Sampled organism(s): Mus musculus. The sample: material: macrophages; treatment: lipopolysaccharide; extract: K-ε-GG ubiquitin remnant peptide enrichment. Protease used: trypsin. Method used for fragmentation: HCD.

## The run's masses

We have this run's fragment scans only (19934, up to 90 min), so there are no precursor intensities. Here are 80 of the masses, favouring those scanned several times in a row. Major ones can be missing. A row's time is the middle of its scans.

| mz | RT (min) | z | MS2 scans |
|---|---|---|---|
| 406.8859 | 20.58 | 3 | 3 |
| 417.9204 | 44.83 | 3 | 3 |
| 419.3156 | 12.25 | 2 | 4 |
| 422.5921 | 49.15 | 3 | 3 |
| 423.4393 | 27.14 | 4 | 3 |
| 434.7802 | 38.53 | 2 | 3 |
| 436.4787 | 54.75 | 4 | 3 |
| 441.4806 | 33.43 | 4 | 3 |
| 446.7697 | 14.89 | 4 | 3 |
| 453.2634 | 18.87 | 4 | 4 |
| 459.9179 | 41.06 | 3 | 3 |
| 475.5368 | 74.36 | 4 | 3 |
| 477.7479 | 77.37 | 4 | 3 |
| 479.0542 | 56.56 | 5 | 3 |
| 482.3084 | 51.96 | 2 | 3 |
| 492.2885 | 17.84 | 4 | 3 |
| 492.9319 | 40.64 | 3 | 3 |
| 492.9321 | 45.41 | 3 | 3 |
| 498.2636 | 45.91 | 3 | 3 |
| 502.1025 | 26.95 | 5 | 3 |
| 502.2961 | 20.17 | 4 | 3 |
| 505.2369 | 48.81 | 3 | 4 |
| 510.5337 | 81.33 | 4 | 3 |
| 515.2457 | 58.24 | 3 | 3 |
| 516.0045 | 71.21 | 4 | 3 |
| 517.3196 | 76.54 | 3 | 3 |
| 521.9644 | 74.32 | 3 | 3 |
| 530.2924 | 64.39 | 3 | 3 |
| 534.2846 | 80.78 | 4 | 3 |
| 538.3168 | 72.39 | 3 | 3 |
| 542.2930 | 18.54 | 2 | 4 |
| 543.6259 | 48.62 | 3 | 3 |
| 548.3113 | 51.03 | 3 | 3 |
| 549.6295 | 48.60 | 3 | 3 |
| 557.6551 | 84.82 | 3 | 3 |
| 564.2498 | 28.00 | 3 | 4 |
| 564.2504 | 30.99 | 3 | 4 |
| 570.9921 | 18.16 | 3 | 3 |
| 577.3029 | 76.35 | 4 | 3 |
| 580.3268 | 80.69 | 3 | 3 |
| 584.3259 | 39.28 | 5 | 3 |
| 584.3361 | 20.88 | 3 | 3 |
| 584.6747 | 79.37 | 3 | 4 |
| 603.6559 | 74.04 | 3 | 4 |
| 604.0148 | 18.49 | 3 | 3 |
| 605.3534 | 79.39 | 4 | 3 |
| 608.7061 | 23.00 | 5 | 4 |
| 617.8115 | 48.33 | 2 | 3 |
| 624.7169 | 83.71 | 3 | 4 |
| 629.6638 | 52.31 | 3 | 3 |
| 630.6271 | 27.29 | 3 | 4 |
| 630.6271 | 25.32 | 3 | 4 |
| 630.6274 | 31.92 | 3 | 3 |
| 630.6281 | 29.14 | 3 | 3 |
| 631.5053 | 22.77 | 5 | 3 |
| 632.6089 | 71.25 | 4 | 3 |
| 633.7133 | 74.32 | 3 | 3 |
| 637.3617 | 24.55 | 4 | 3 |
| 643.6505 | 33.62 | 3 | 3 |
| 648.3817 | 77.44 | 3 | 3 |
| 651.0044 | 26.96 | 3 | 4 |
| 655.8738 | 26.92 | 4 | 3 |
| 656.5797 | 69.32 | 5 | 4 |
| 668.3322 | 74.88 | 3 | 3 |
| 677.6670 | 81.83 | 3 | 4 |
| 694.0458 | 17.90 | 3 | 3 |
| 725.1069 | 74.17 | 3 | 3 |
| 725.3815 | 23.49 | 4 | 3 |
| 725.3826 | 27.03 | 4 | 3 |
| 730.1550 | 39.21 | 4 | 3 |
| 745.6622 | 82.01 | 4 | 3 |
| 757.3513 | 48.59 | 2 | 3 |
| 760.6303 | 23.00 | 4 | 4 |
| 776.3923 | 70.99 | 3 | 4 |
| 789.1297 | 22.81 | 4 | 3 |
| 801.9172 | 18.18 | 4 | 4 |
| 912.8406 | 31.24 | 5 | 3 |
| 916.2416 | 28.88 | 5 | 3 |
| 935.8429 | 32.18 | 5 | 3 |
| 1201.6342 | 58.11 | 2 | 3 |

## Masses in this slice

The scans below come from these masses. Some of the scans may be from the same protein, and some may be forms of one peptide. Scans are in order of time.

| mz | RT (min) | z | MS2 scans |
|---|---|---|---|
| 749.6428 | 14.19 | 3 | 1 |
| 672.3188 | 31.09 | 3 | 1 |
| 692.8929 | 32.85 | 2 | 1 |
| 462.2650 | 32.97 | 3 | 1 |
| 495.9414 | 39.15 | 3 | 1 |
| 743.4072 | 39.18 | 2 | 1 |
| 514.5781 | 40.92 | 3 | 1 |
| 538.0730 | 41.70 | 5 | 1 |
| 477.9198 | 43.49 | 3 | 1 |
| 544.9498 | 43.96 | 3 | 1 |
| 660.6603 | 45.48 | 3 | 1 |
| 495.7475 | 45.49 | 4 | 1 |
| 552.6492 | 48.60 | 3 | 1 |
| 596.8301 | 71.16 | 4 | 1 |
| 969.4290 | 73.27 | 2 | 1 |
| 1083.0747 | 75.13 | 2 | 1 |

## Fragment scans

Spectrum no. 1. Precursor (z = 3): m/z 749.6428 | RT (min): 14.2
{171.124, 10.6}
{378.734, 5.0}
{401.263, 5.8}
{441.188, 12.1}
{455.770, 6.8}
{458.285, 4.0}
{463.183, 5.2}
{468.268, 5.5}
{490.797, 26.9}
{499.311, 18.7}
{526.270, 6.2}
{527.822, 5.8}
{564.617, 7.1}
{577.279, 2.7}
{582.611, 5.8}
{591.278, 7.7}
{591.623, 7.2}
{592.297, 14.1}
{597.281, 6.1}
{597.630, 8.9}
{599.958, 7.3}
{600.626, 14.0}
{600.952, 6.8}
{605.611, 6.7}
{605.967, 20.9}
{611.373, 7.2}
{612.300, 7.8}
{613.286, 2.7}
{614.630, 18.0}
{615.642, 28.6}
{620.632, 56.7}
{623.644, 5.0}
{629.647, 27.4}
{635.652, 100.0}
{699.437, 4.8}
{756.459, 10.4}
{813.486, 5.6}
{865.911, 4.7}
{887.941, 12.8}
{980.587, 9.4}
Interpretation: unknown

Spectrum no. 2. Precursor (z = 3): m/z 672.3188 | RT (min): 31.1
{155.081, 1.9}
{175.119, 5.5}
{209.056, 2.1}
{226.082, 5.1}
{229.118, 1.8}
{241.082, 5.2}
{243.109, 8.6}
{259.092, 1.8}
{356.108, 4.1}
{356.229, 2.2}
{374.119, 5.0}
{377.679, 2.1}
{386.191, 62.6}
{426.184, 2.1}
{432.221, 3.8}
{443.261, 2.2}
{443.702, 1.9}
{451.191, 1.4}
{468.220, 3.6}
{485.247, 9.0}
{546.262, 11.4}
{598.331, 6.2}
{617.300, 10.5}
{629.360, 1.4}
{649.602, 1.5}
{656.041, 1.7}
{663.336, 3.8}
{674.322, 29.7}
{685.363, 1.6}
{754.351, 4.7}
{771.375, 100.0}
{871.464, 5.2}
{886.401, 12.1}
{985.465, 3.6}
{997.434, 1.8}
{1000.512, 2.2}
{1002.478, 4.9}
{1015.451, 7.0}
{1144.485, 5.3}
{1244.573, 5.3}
Interpretation: NQK[GG]LSSVEEDPGANQER - 99%
Assigned peaks: 155.081 -> internal PG, 175.119 -> y1, 226.082 -> b2-NH3, 229.118 -> internal VE, 241.082 -> internal EE-H2O, 243.109 -> b2, 259.092 -> internal EE, 356.108 -> internal EED-H2O, 356.229 -> internal K[GG]L, 374.119 -> internal EED, 377.679 -> y7-NH3++, 386.191 -> y7++, 432.221 -> y3, 443.261 -> internal K[GG]LS, 443.702 -> y8++, 468.220 -> b3-NH3, 485.247 -> b3, 546.262 -> y4, 598.331 -> b4, 617.300 -> y5, 674.322 -> y6, 685.363 -> b5, 754.351 -> y7-NH3, 771.375 -> y7, 871.464 -> b7, 886.401 -> y8, 997.434 -> y9-H2O, 1000.512 -> b8, 1015.451 -> y9, 1144.485 -> y10, 1244.573 -> b10

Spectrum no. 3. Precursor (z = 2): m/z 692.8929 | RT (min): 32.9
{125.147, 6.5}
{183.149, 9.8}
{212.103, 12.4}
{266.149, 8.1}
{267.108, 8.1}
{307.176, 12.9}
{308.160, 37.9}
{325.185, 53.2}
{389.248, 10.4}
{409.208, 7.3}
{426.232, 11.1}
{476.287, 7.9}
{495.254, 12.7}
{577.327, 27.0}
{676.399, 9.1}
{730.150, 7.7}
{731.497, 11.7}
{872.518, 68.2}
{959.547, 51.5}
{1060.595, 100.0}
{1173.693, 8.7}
Interpretation: NPITSPVVTSK[GG]K - 95%
Assigned peaks: 212.103 -> b2, 307.176 -> b3-H2O, 308.160 -> b3-NH3, 325.185 -> b3, 389.248 -> y2, 409.208 -> b4-NH3, 426.232 -> b4, 476.287 -> y3, 495.254 -> b5-H2O, 577.327 -> y4, 676.399 -> y5, 872.518 -> y7, 959.547 -> y8, 1060.595 -> y9, 1173.693 -> y10

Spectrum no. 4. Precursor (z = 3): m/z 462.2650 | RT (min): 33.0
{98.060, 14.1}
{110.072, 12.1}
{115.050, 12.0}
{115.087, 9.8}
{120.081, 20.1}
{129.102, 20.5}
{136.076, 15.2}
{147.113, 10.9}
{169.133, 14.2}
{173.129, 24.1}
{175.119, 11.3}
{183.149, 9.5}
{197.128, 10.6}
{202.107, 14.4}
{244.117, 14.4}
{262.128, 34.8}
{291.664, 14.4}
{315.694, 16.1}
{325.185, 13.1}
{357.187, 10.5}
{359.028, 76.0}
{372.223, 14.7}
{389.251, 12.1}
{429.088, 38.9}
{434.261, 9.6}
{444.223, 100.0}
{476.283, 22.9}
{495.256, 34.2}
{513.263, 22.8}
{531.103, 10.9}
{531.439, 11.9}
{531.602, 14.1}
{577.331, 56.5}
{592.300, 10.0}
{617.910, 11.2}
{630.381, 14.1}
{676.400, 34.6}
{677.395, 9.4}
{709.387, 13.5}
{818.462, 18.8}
The same neutral mass as scan 3, at another charge and at about the same time. Recurring here: scan 3's b3, y2, y3, y4 and y5.
Interpretation: NPITSPVVTSK[GG]K - 99%
Assigned peaks: 129.102 -> y1-H2O, 147.113 -> y1, 325.185 -> b3, 372.223 -> y2-NH3, 389.251 -> y2, 476.283 -> y3, 495.256 -> b5-H2O, 513.263 -> b5, 577.331 -> y4, 676.400 -> y5, 709.387 -> b7

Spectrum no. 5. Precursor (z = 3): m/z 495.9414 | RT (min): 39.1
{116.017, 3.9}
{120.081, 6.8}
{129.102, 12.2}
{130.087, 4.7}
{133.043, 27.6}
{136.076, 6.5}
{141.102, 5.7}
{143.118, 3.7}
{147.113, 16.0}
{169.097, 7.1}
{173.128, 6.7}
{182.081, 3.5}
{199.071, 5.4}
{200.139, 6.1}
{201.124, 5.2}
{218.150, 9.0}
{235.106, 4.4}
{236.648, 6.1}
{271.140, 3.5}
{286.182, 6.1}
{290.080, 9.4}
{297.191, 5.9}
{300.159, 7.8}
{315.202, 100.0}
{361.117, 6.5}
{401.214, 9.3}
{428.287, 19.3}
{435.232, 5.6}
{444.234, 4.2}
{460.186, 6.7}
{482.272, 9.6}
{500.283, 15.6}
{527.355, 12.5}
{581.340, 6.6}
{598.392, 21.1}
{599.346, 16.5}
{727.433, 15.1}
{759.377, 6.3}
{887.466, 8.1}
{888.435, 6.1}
Interpretation: GK[GG]TVVC[Carbamidomethyl]EAVIPAK - 99%
Assigned peaks: 129.102 -> y1-H2O, 130.087 -> y1-NH3, 133.043 -> C(cam) immonium, 141.102 -> internal PA-CO, 147.113 -> y1, 169.097 -> internal PA, 200.139 -> y2-H2O, 201.124 -> y2-NH3, 218.150 -> y2, 290.080 -> internal C[Carbamidomethyl]E, 297.191 -> y3-H2O, 315.202 -> y3, 361.117 -> internal C[Carbamidomethyl]EA, 401.214 -> b3, 428.287 -> y4, 435.232 -> y8-H2O++, 444.234 -> y8++, 460.186 -> internal VC[Carbamidomethyl]EA, 482.272 -> b4-H2O, 500.283 -> b4, 527.355 -> y5, 581.340 -> b5-H2O, 598.392 -> y6, 599.346 -> b5, 727.433 -> y7, 759.377 -> b6, 887.466 -> y8

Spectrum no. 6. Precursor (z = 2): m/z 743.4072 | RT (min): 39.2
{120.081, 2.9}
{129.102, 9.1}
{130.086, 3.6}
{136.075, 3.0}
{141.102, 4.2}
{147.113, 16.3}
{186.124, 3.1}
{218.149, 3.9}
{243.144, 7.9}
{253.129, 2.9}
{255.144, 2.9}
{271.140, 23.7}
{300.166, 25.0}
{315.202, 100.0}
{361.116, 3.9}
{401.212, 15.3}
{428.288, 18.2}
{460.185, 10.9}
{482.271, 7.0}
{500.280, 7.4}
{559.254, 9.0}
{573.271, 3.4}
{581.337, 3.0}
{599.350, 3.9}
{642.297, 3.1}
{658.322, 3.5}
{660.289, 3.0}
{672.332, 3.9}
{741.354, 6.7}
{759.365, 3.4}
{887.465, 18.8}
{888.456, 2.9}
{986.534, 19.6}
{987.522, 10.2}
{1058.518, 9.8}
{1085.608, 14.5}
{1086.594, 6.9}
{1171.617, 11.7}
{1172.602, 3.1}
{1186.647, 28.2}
Same neutral mass as scan 5, at another charge and at about the same time. The peaks in common include scan 5's b3, b4, b5, y1, y2, y3, y4 and y8.
Interpretation: GK[GG]TVVC[Carbamidomethyl]EAVIPAK - 99%
Assigned peaks: 129.102 -> y1-H2O, 130.086 -> y1-NH3, 147.113 -> y1, 218.149 -> y2, 300.166 -> b2, 315.202 -> y3, 361.116 -> internal C[Carbamidomethyl]EA, 401.212 -> b3, 428.288 -> y4, 460.185 -> internal VC[Carbamidomethyl]EA, 482.271 -> b4-H2O, 500.280 -> b4, 581.337 -> b5-H2O, 599.350 -> b5, 887.465 -> y8, 986.534 -> y9, 1058.518 -> b9, 1085.608 -> y10, 1171.617 -> b10, 1186.647 -> y11

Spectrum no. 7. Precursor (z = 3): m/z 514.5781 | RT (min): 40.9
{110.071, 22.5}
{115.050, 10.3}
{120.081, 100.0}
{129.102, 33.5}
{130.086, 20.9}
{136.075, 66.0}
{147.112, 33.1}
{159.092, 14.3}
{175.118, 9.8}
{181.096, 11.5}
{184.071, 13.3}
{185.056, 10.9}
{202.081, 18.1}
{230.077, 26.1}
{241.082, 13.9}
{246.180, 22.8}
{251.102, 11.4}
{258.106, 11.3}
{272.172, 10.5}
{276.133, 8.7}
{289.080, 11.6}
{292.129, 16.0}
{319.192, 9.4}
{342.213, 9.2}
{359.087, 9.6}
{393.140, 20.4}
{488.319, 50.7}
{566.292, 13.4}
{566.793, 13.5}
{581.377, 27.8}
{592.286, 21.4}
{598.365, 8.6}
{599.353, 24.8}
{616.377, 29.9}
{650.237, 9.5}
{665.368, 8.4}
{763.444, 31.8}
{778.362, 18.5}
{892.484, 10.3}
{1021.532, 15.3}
Interpretation: NDYQEEFQK[GG]VK - 99%
Assigned peaks: 120.081 -> F immonium, 129.102 -> y1-H2O, 130.086 -> y1-NH3, 136.075 -> Y immonium, 147.112 -> y1, 202.081 -> a2, 230.077 -> b2, 246.180 -> y2, 258.106 -> internal QE, 276.133 -> internal FQ, 292.129 -> internal YQ, 342.213 -> internal K[GG]V, 393.140 -> b3, 488.319 -> y3, 566.292 -> y8-H2O++, 566.793 -> y8-H2O++ isotope, 598.365 -> y4-H2O, 599.353 -> y4-NH3, 616.377 -> y4, 650.237 -> b5, 763.444 -> y5, 892.484 -> y6, 1021.532 -> y7

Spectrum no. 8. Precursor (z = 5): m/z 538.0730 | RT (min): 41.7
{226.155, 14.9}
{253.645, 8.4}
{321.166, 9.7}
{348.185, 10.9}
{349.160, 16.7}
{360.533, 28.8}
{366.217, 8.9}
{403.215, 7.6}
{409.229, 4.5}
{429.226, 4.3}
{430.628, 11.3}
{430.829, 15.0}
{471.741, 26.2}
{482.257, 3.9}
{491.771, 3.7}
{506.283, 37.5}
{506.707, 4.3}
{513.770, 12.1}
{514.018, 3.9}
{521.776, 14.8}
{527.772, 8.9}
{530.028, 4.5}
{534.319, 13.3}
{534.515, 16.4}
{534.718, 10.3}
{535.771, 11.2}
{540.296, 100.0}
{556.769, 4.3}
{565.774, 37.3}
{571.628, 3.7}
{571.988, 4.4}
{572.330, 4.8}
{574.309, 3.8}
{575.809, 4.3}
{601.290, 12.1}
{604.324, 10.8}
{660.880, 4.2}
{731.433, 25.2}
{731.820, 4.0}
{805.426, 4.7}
Interpretation: GGK[GG]MPGGPKPGGGPGMGAPGGHPKPPHR via the M+2 peak - 50% or GGKMPGGPK[GG]PGGGPGMGAPGGHPKPPHR via the M+2 peak - 40%
Assigned peaks (best match): 226.155 -> internal PK, 253.645 -> y4++, 349.160 -> internal PGGH, 360.533 -> y10+++, 366.217 -> y6++, 403.215 -> y12+++, 409.229 -> y3, 491.771 -> y9++, 506.283 -> y4, 540.296 -> y10++, 574.309 -> internal PGGHPK, 575.809 -> y11++, 604.324 -> y12++, 731.433 -> y6

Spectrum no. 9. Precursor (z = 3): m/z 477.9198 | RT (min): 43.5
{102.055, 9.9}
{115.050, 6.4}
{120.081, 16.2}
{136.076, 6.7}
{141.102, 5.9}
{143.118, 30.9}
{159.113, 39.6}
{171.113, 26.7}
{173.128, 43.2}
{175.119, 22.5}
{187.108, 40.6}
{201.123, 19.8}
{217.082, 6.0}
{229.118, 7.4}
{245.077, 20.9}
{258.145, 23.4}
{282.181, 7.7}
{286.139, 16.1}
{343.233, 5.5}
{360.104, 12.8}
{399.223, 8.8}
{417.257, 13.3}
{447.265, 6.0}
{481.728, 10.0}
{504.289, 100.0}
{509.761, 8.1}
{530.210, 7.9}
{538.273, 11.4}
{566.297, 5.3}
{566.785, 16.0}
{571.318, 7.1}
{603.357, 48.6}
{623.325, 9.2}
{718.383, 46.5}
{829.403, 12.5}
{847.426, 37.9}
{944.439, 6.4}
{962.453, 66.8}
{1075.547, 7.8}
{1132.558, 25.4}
Interpretation: VSLGLDEDVSK[GG]R - 99%
Assigned peaks: 102.055 -> E immonium, 143.118 -> internal LG-CO, 159.113 -> a2, 171.113 -> internal LG, 173.128 -> internal SL-CO, 175.119 -> y1, 187.108 -> b2, 201.123 -> internal SL, 217.082 -> internal DE-CO, 229.118 -> internal LD, 245.077 -> internal DE, 258.145 -> internal SLG, 282.181 -> b3-H2O, 286.139 -> internal GLD, 360.104 -> internal DED, 399.223 -> internal LGLD, 417.257 -> y2, 481.728 -> y7++, 504.289 -> y3, 538.273 -> y8++, 566.785 -> y9++, 603.357 -> y4, 623.325 -> y10++, 718.383 -> y5, 847.426 -> y6, 944.439 -> y7-H2O, 962.453 -> y7, 1075.547 -> y8, 1132.558 -> y9

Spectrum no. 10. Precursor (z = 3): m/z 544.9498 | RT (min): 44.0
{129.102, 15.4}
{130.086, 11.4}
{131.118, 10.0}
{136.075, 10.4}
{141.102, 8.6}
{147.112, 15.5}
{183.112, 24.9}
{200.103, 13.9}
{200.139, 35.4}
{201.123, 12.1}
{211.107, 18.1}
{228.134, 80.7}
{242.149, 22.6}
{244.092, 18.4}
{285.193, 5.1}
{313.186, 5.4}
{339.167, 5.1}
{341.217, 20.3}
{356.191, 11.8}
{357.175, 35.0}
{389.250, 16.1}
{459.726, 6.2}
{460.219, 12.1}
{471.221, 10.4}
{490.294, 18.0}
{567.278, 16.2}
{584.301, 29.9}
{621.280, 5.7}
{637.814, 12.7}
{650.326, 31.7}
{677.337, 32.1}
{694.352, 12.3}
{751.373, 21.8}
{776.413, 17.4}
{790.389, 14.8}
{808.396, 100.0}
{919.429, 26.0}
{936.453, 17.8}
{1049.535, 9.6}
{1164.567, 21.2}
Interpretation: INLQDLQGTC[Carbamidomethyl]TK[GG]K - 99%
Assigned peaks: 129.102 -> y1-H2O, 130.086 -> y1-NH3, 147.112 -> y1, 200.139 -> a2, 211.107 -> b2-NH3, 228.134 -> b2, 242.149 -> internal LQ, 244.092 -> internal QD, 341.217 -> b3, 356.191 -> internal NLQ, 357.175 -> internal LQD, 389.250 -> y2, 459.726 -> y7-H2O++, 460.219 -> y7-NH3++, 471.221 -> internal NLQD, 490.294 -> y3, 567.278 -> b5-NH3, 584.301 -> b5, 637.814 -> y10-H2O++, 650.326 -> y4, 694.352 -> y11-H2O++, 751.373 -> y5, 790.389 -> y6-H2O, 808.396 -> y6, 919.429 -> y7-NH3, 936.453 -> y7, 1049.535 -> y8, 1164.567 -> y9

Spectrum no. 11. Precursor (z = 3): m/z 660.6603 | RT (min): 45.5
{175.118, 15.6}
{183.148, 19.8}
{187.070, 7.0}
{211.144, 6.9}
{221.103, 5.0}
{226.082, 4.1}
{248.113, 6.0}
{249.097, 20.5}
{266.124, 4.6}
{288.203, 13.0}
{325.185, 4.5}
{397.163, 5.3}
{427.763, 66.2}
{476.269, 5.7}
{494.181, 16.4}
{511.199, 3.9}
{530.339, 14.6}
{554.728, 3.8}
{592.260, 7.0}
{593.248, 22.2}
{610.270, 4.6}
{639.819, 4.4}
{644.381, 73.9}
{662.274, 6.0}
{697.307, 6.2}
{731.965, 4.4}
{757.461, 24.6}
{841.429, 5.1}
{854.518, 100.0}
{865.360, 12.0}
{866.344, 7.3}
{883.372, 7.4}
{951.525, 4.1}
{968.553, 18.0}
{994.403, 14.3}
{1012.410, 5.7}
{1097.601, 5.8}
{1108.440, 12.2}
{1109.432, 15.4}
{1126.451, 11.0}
Interpretation: QHMNVSGEENPLNK[GG]LR - 99%
Assigned peaks: 175.118 -> y1, 183.148 -> internal PL-CO, 187.070 -> internal GE, 211.144 -> internal PL, 248.113 -> b2-H2O, 249.097 -> b2-NH3, 266.124 -> b2, 288.203 -> y2, 325.185 -> internal NPL, 397.163 -> b3, 427.763 -> y6++, 476.269 -> y7-NH3++, 494.181 -> b4-NH3, 511.199 -> b4, 530.339 -> y3, 554.728 -> b10-H2O++, 592.260 -> b5-H2O, 593.248 -> b5-NH3, 610.270 -> b5, 644.381 -> y4, 697.307 -> b6, 757.461 -> y5, 854.518 -> y6, 865.360 -> b8-H2O, 866.344 -> b8-NH3, 883.372 -> b8, 951.525 -> y7-NH3, 968.553 -> y7, 994.403 -> b9-H2O, 1012.410 -> b9, 1097.601 -> y8, 1108.440 -> b10-H2O, 1109.432 -> b10-NH3, 1126.451 -> b10

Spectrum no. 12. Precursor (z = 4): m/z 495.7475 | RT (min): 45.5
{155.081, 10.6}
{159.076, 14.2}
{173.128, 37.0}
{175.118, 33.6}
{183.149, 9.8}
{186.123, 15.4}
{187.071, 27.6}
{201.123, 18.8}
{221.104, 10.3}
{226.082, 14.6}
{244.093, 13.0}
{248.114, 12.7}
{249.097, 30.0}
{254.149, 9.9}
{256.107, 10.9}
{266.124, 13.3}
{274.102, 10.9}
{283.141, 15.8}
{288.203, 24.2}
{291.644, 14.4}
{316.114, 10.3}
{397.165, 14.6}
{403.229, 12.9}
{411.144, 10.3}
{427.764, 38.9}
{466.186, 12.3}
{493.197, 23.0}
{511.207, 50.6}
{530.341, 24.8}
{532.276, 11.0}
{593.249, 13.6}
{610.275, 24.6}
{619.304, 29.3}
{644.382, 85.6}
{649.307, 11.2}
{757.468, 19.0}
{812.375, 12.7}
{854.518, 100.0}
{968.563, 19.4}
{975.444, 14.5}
Same neutral mass as scan 11, in a different charge state and at about the same time. Shared peaks include scan 11's y1, y2, y3, y4, y5, y6, y6++ and y7.
Interpretation: QHMNVSGEENPLNK[GG]LR - 99%
Assigned peaks: 159.076 -> internal GE-CO, 175.118 -> y1, 187.071 -> internal GE, 226.082 -> internal EN-H2O, 244.093 -> internal EN, 248.114 -> b2-H2O, 249.097 -> b2-NH3, 256.107 -> b4++, 266.124 -> b2, 274.102 -> internal SGE, 288.203 -> y2, 316.114 -> internal GEE, 397.165 -> b3, 427.764 -> y6++, 493.197 -> b4-H2O, 511.207 -> b4, 530.341 -> y3, 593.249 -> b5-NH3, 610.275 -> b5, 644.382 -> y4, 757.468 -> y5, 854.518 -> y6, 968.563 -> y7

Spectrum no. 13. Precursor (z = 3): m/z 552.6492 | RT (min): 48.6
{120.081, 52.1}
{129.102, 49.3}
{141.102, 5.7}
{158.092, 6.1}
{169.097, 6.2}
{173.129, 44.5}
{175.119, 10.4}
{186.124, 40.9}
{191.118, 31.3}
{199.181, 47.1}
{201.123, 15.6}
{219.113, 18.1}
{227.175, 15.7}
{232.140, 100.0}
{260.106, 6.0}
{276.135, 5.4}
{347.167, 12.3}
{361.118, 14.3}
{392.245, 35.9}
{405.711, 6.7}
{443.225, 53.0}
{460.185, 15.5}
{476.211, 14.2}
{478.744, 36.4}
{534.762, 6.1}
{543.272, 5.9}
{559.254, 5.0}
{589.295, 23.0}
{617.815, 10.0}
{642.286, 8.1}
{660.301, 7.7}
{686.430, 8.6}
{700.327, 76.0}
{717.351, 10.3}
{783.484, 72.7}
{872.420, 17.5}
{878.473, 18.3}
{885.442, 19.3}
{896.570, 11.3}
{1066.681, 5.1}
Interpretation: TVVC[Carbamidomethyl]EAVIPAK[GG]VVR via the M+1 peak - 99%
Assigned peaks: 158.092 -> y1-NH3, 173.129 -> a2, 175.119 -> y1, 201.123 -> b2, 361.118 -> internal C[Carbamidomethyl]EA, 392.245 -> y6++, 460.185 -> internal VC[Carbamidomethyl]EA, 642.286 -> b6-H2O, 660.301 -> b6, 686.430 -> y5, 783.484 -> y6, 896.570 -> y7, 1066.681 -> y9

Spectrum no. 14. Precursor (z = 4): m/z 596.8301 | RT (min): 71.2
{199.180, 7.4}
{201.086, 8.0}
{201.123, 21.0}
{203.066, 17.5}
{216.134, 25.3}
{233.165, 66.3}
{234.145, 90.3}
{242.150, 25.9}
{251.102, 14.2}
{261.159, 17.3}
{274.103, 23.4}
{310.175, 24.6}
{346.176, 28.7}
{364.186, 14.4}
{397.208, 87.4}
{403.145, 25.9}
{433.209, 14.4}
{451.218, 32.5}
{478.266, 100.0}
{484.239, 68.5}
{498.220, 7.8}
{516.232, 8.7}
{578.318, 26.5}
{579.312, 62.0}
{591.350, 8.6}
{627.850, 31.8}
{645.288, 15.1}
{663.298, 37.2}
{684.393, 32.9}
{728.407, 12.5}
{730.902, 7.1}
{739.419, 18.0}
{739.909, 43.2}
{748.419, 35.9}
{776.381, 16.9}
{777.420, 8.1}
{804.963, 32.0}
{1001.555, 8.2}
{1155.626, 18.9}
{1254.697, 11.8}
Interpretation: FLSDAEIIQLVNAK[GG]HIPAYK - 99%
Assigned peaks: 201.086 -> internal AE, 201.123 -> internal LS, 203.066 -> internal SD, 233.165 -> a2, 242.150 -> internal IQ, 261.159 -> b2, 274.103 -> internal SDA, 310.175 -> y2, 364.186 -> y3-NH3, 403.145 -> internal SDAE, 478.266 -> y4, 578.318 -> y9++, 591.350 -> y5, 627.850 -> y10++, 645.288 -> b6-H2O, 663.298 -> b6, 684.393 -> y11++, 728.407 -> y6, 739.909 -> y12-NH3++, 748.419 -> y12++, 776.381 -> b7, 804.963 -> y13++, 1155.626 -> y9, 1254.697 -> y10

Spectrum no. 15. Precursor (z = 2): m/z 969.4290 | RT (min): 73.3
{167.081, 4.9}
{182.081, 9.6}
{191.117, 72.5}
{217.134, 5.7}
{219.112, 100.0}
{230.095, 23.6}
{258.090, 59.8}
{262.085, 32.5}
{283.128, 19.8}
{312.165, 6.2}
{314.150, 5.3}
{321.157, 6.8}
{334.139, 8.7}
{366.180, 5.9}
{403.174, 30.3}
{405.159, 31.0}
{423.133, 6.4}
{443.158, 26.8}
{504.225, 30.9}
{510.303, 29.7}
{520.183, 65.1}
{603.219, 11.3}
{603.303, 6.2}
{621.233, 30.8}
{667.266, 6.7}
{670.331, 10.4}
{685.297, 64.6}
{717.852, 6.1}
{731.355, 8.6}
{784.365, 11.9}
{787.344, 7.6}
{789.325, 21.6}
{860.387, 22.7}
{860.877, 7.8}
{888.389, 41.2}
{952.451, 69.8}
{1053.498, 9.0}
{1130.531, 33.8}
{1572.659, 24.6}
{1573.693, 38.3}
Interpretation: AFFPC[Carbamidomethyl]FDTPAVK[GG]C[Carbamidomethyl]TY - 99%
Assigned peaks: 182.081 -> y1, 191.117 -> a2, 219.112 -> b2, 230.095 -> internal PC[Carbamidomethyl]-CO, 258.090 -> internal PC[Carbamidomethyl], 262.085 -> internal C[Carbamidomethyl]T, 283.128 -> y2, 366.180 -> b3, 403.174 -> internal K[GG]C[Carbamidomethyl], 405.159 -> internal FPC[Carbamidomethyl], 423.133 -> internal C[Carbamidomethyl]FD, 443.158 -> y3, 504.225 -> internal K[GG]C[Carbamidomethyl]T, 510.303 -> internal PAVK[GG], 520.183 -> internal PC[Carbamidomethyl]FD, 621.233 -> internal PC[Carbamidomethyl]FDT, 670.331 -> internal PAVK[GG]C[Carbamidomethyl], 685.297 -> y4, 784.365 -> y5, 860.387 -> y13++, 952.451 -> y7, 1053.498 -> y8, 1572.659 -> y12

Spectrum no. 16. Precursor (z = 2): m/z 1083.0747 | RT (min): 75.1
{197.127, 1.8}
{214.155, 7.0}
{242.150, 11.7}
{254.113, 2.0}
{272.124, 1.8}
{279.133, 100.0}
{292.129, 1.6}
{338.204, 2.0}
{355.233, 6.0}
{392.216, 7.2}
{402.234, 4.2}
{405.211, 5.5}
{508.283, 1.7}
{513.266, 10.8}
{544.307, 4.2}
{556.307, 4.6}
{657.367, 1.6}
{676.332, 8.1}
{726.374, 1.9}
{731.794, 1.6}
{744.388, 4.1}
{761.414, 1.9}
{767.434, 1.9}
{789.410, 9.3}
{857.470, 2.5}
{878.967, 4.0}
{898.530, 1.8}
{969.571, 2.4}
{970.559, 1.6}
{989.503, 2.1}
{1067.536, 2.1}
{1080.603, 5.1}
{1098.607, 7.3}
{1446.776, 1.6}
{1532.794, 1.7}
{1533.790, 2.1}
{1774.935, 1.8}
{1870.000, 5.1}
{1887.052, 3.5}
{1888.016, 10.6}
Interpretation: QLLSTK[GG]LAEPSSLQYLPY - 90%
Assigned peaks: 214.155 -> a2, 242.150 -> b2, 254.113 -> internal PSS-H2O, 272.124 -> internal PSS, 279.133 -> y2, 292.129 -> internal QY, 338.204 -> b3-NH3, 355.233 -> b3, 392.216 -> y3, 405.211 -> internal LQY, 513.266 -> internal PSSLQ, 544.307 -> internal LSTK[GG], 556.307 -> internal K[GG]LAE, 676.332 -> internal PSSLQY, 767.434 -> b6-H2O, 878.967 -> b15-NH3++, 898.530 -> b7, 969.571 -> b8, 1067.536 -> y9, 1080.603 -> b9-H2O, 1098.607 -> b9, 1870.000 -> b16-NH3

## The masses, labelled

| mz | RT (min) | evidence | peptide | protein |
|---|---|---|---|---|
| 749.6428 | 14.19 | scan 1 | unassigned | - |
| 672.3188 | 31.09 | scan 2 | NQK[GG]LSSVEEDPGANQER | Hmgcr |
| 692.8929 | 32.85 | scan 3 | NPITSPVVTSK[GG]K | Hmgcr |
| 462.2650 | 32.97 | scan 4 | NPITSPVVTSK[GG]K | Hmgcr |
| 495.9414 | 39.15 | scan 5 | GK[GG]TVVC[Carbamidomethyl]EAVIPAK | Hmgcr |
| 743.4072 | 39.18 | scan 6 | GK[GG]TVVC[Carbamidomethyl]EAVIPAK | Hmgcr |
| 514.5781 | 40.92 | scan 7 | NDYQEEFQK[GG]VK | Rnpep |
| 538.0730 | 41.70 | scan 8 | GGK[GG]MPGGPKPGGGPGMGAPGGHPKPPHR via the M+2 peak (site uncertain) | Sfpq |
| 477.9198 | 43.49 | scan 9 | VSLGLDEDVSK[GG]R | Hmgcr |
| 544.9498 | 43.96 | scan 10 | INLQDLQGTC[Carbamidomethyl]TK[GG]K | Hmgcr |
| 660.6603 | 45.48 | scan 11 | QHMNVSGEENPLNK[GG]LR | Rnpep |
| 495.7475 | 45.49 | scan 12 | QHMNVSGEENPLNK[GG]LR | Rnpep |
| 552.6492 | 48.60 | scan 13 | TVVC[Carbamidomethyl]EAVIPAK[GG]VVR via the M+1 peak | Hmgcr |
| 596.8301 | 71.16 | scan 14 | FLSDAEIIQLVNAK[GG]HIPAYK | Hmgcr |
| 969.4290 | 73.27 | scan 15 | AFFPC[Carbamidomethyl]FDTPAVK[GG]C[Carbamidomethyl]TY | Rnpep |
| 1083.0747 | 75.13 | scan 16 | QLLSTK[GG]LAEPSSLQYLPY | Hmgcr |

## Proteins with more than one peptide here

- Scans 2, 3, 4, 5, 6, 9, 10, 13, 14 and 16: 8 peptides of 3-hydroxy-3-methylglutaryl-coenzyme A reductase (Hmgcr, Q01237). These scans cover residues 289-300, 352-363, 379-395, 460-479, 496-513, 702-717 and 873-885 of its 887 residues.
- Scans 7, 11, 12 and 15: 3 peptides of Aminopeptidase B (Rnpep, Q8VCT3). These scans cover residues 177-191, 381-396 and 582-592 of its 650 residues.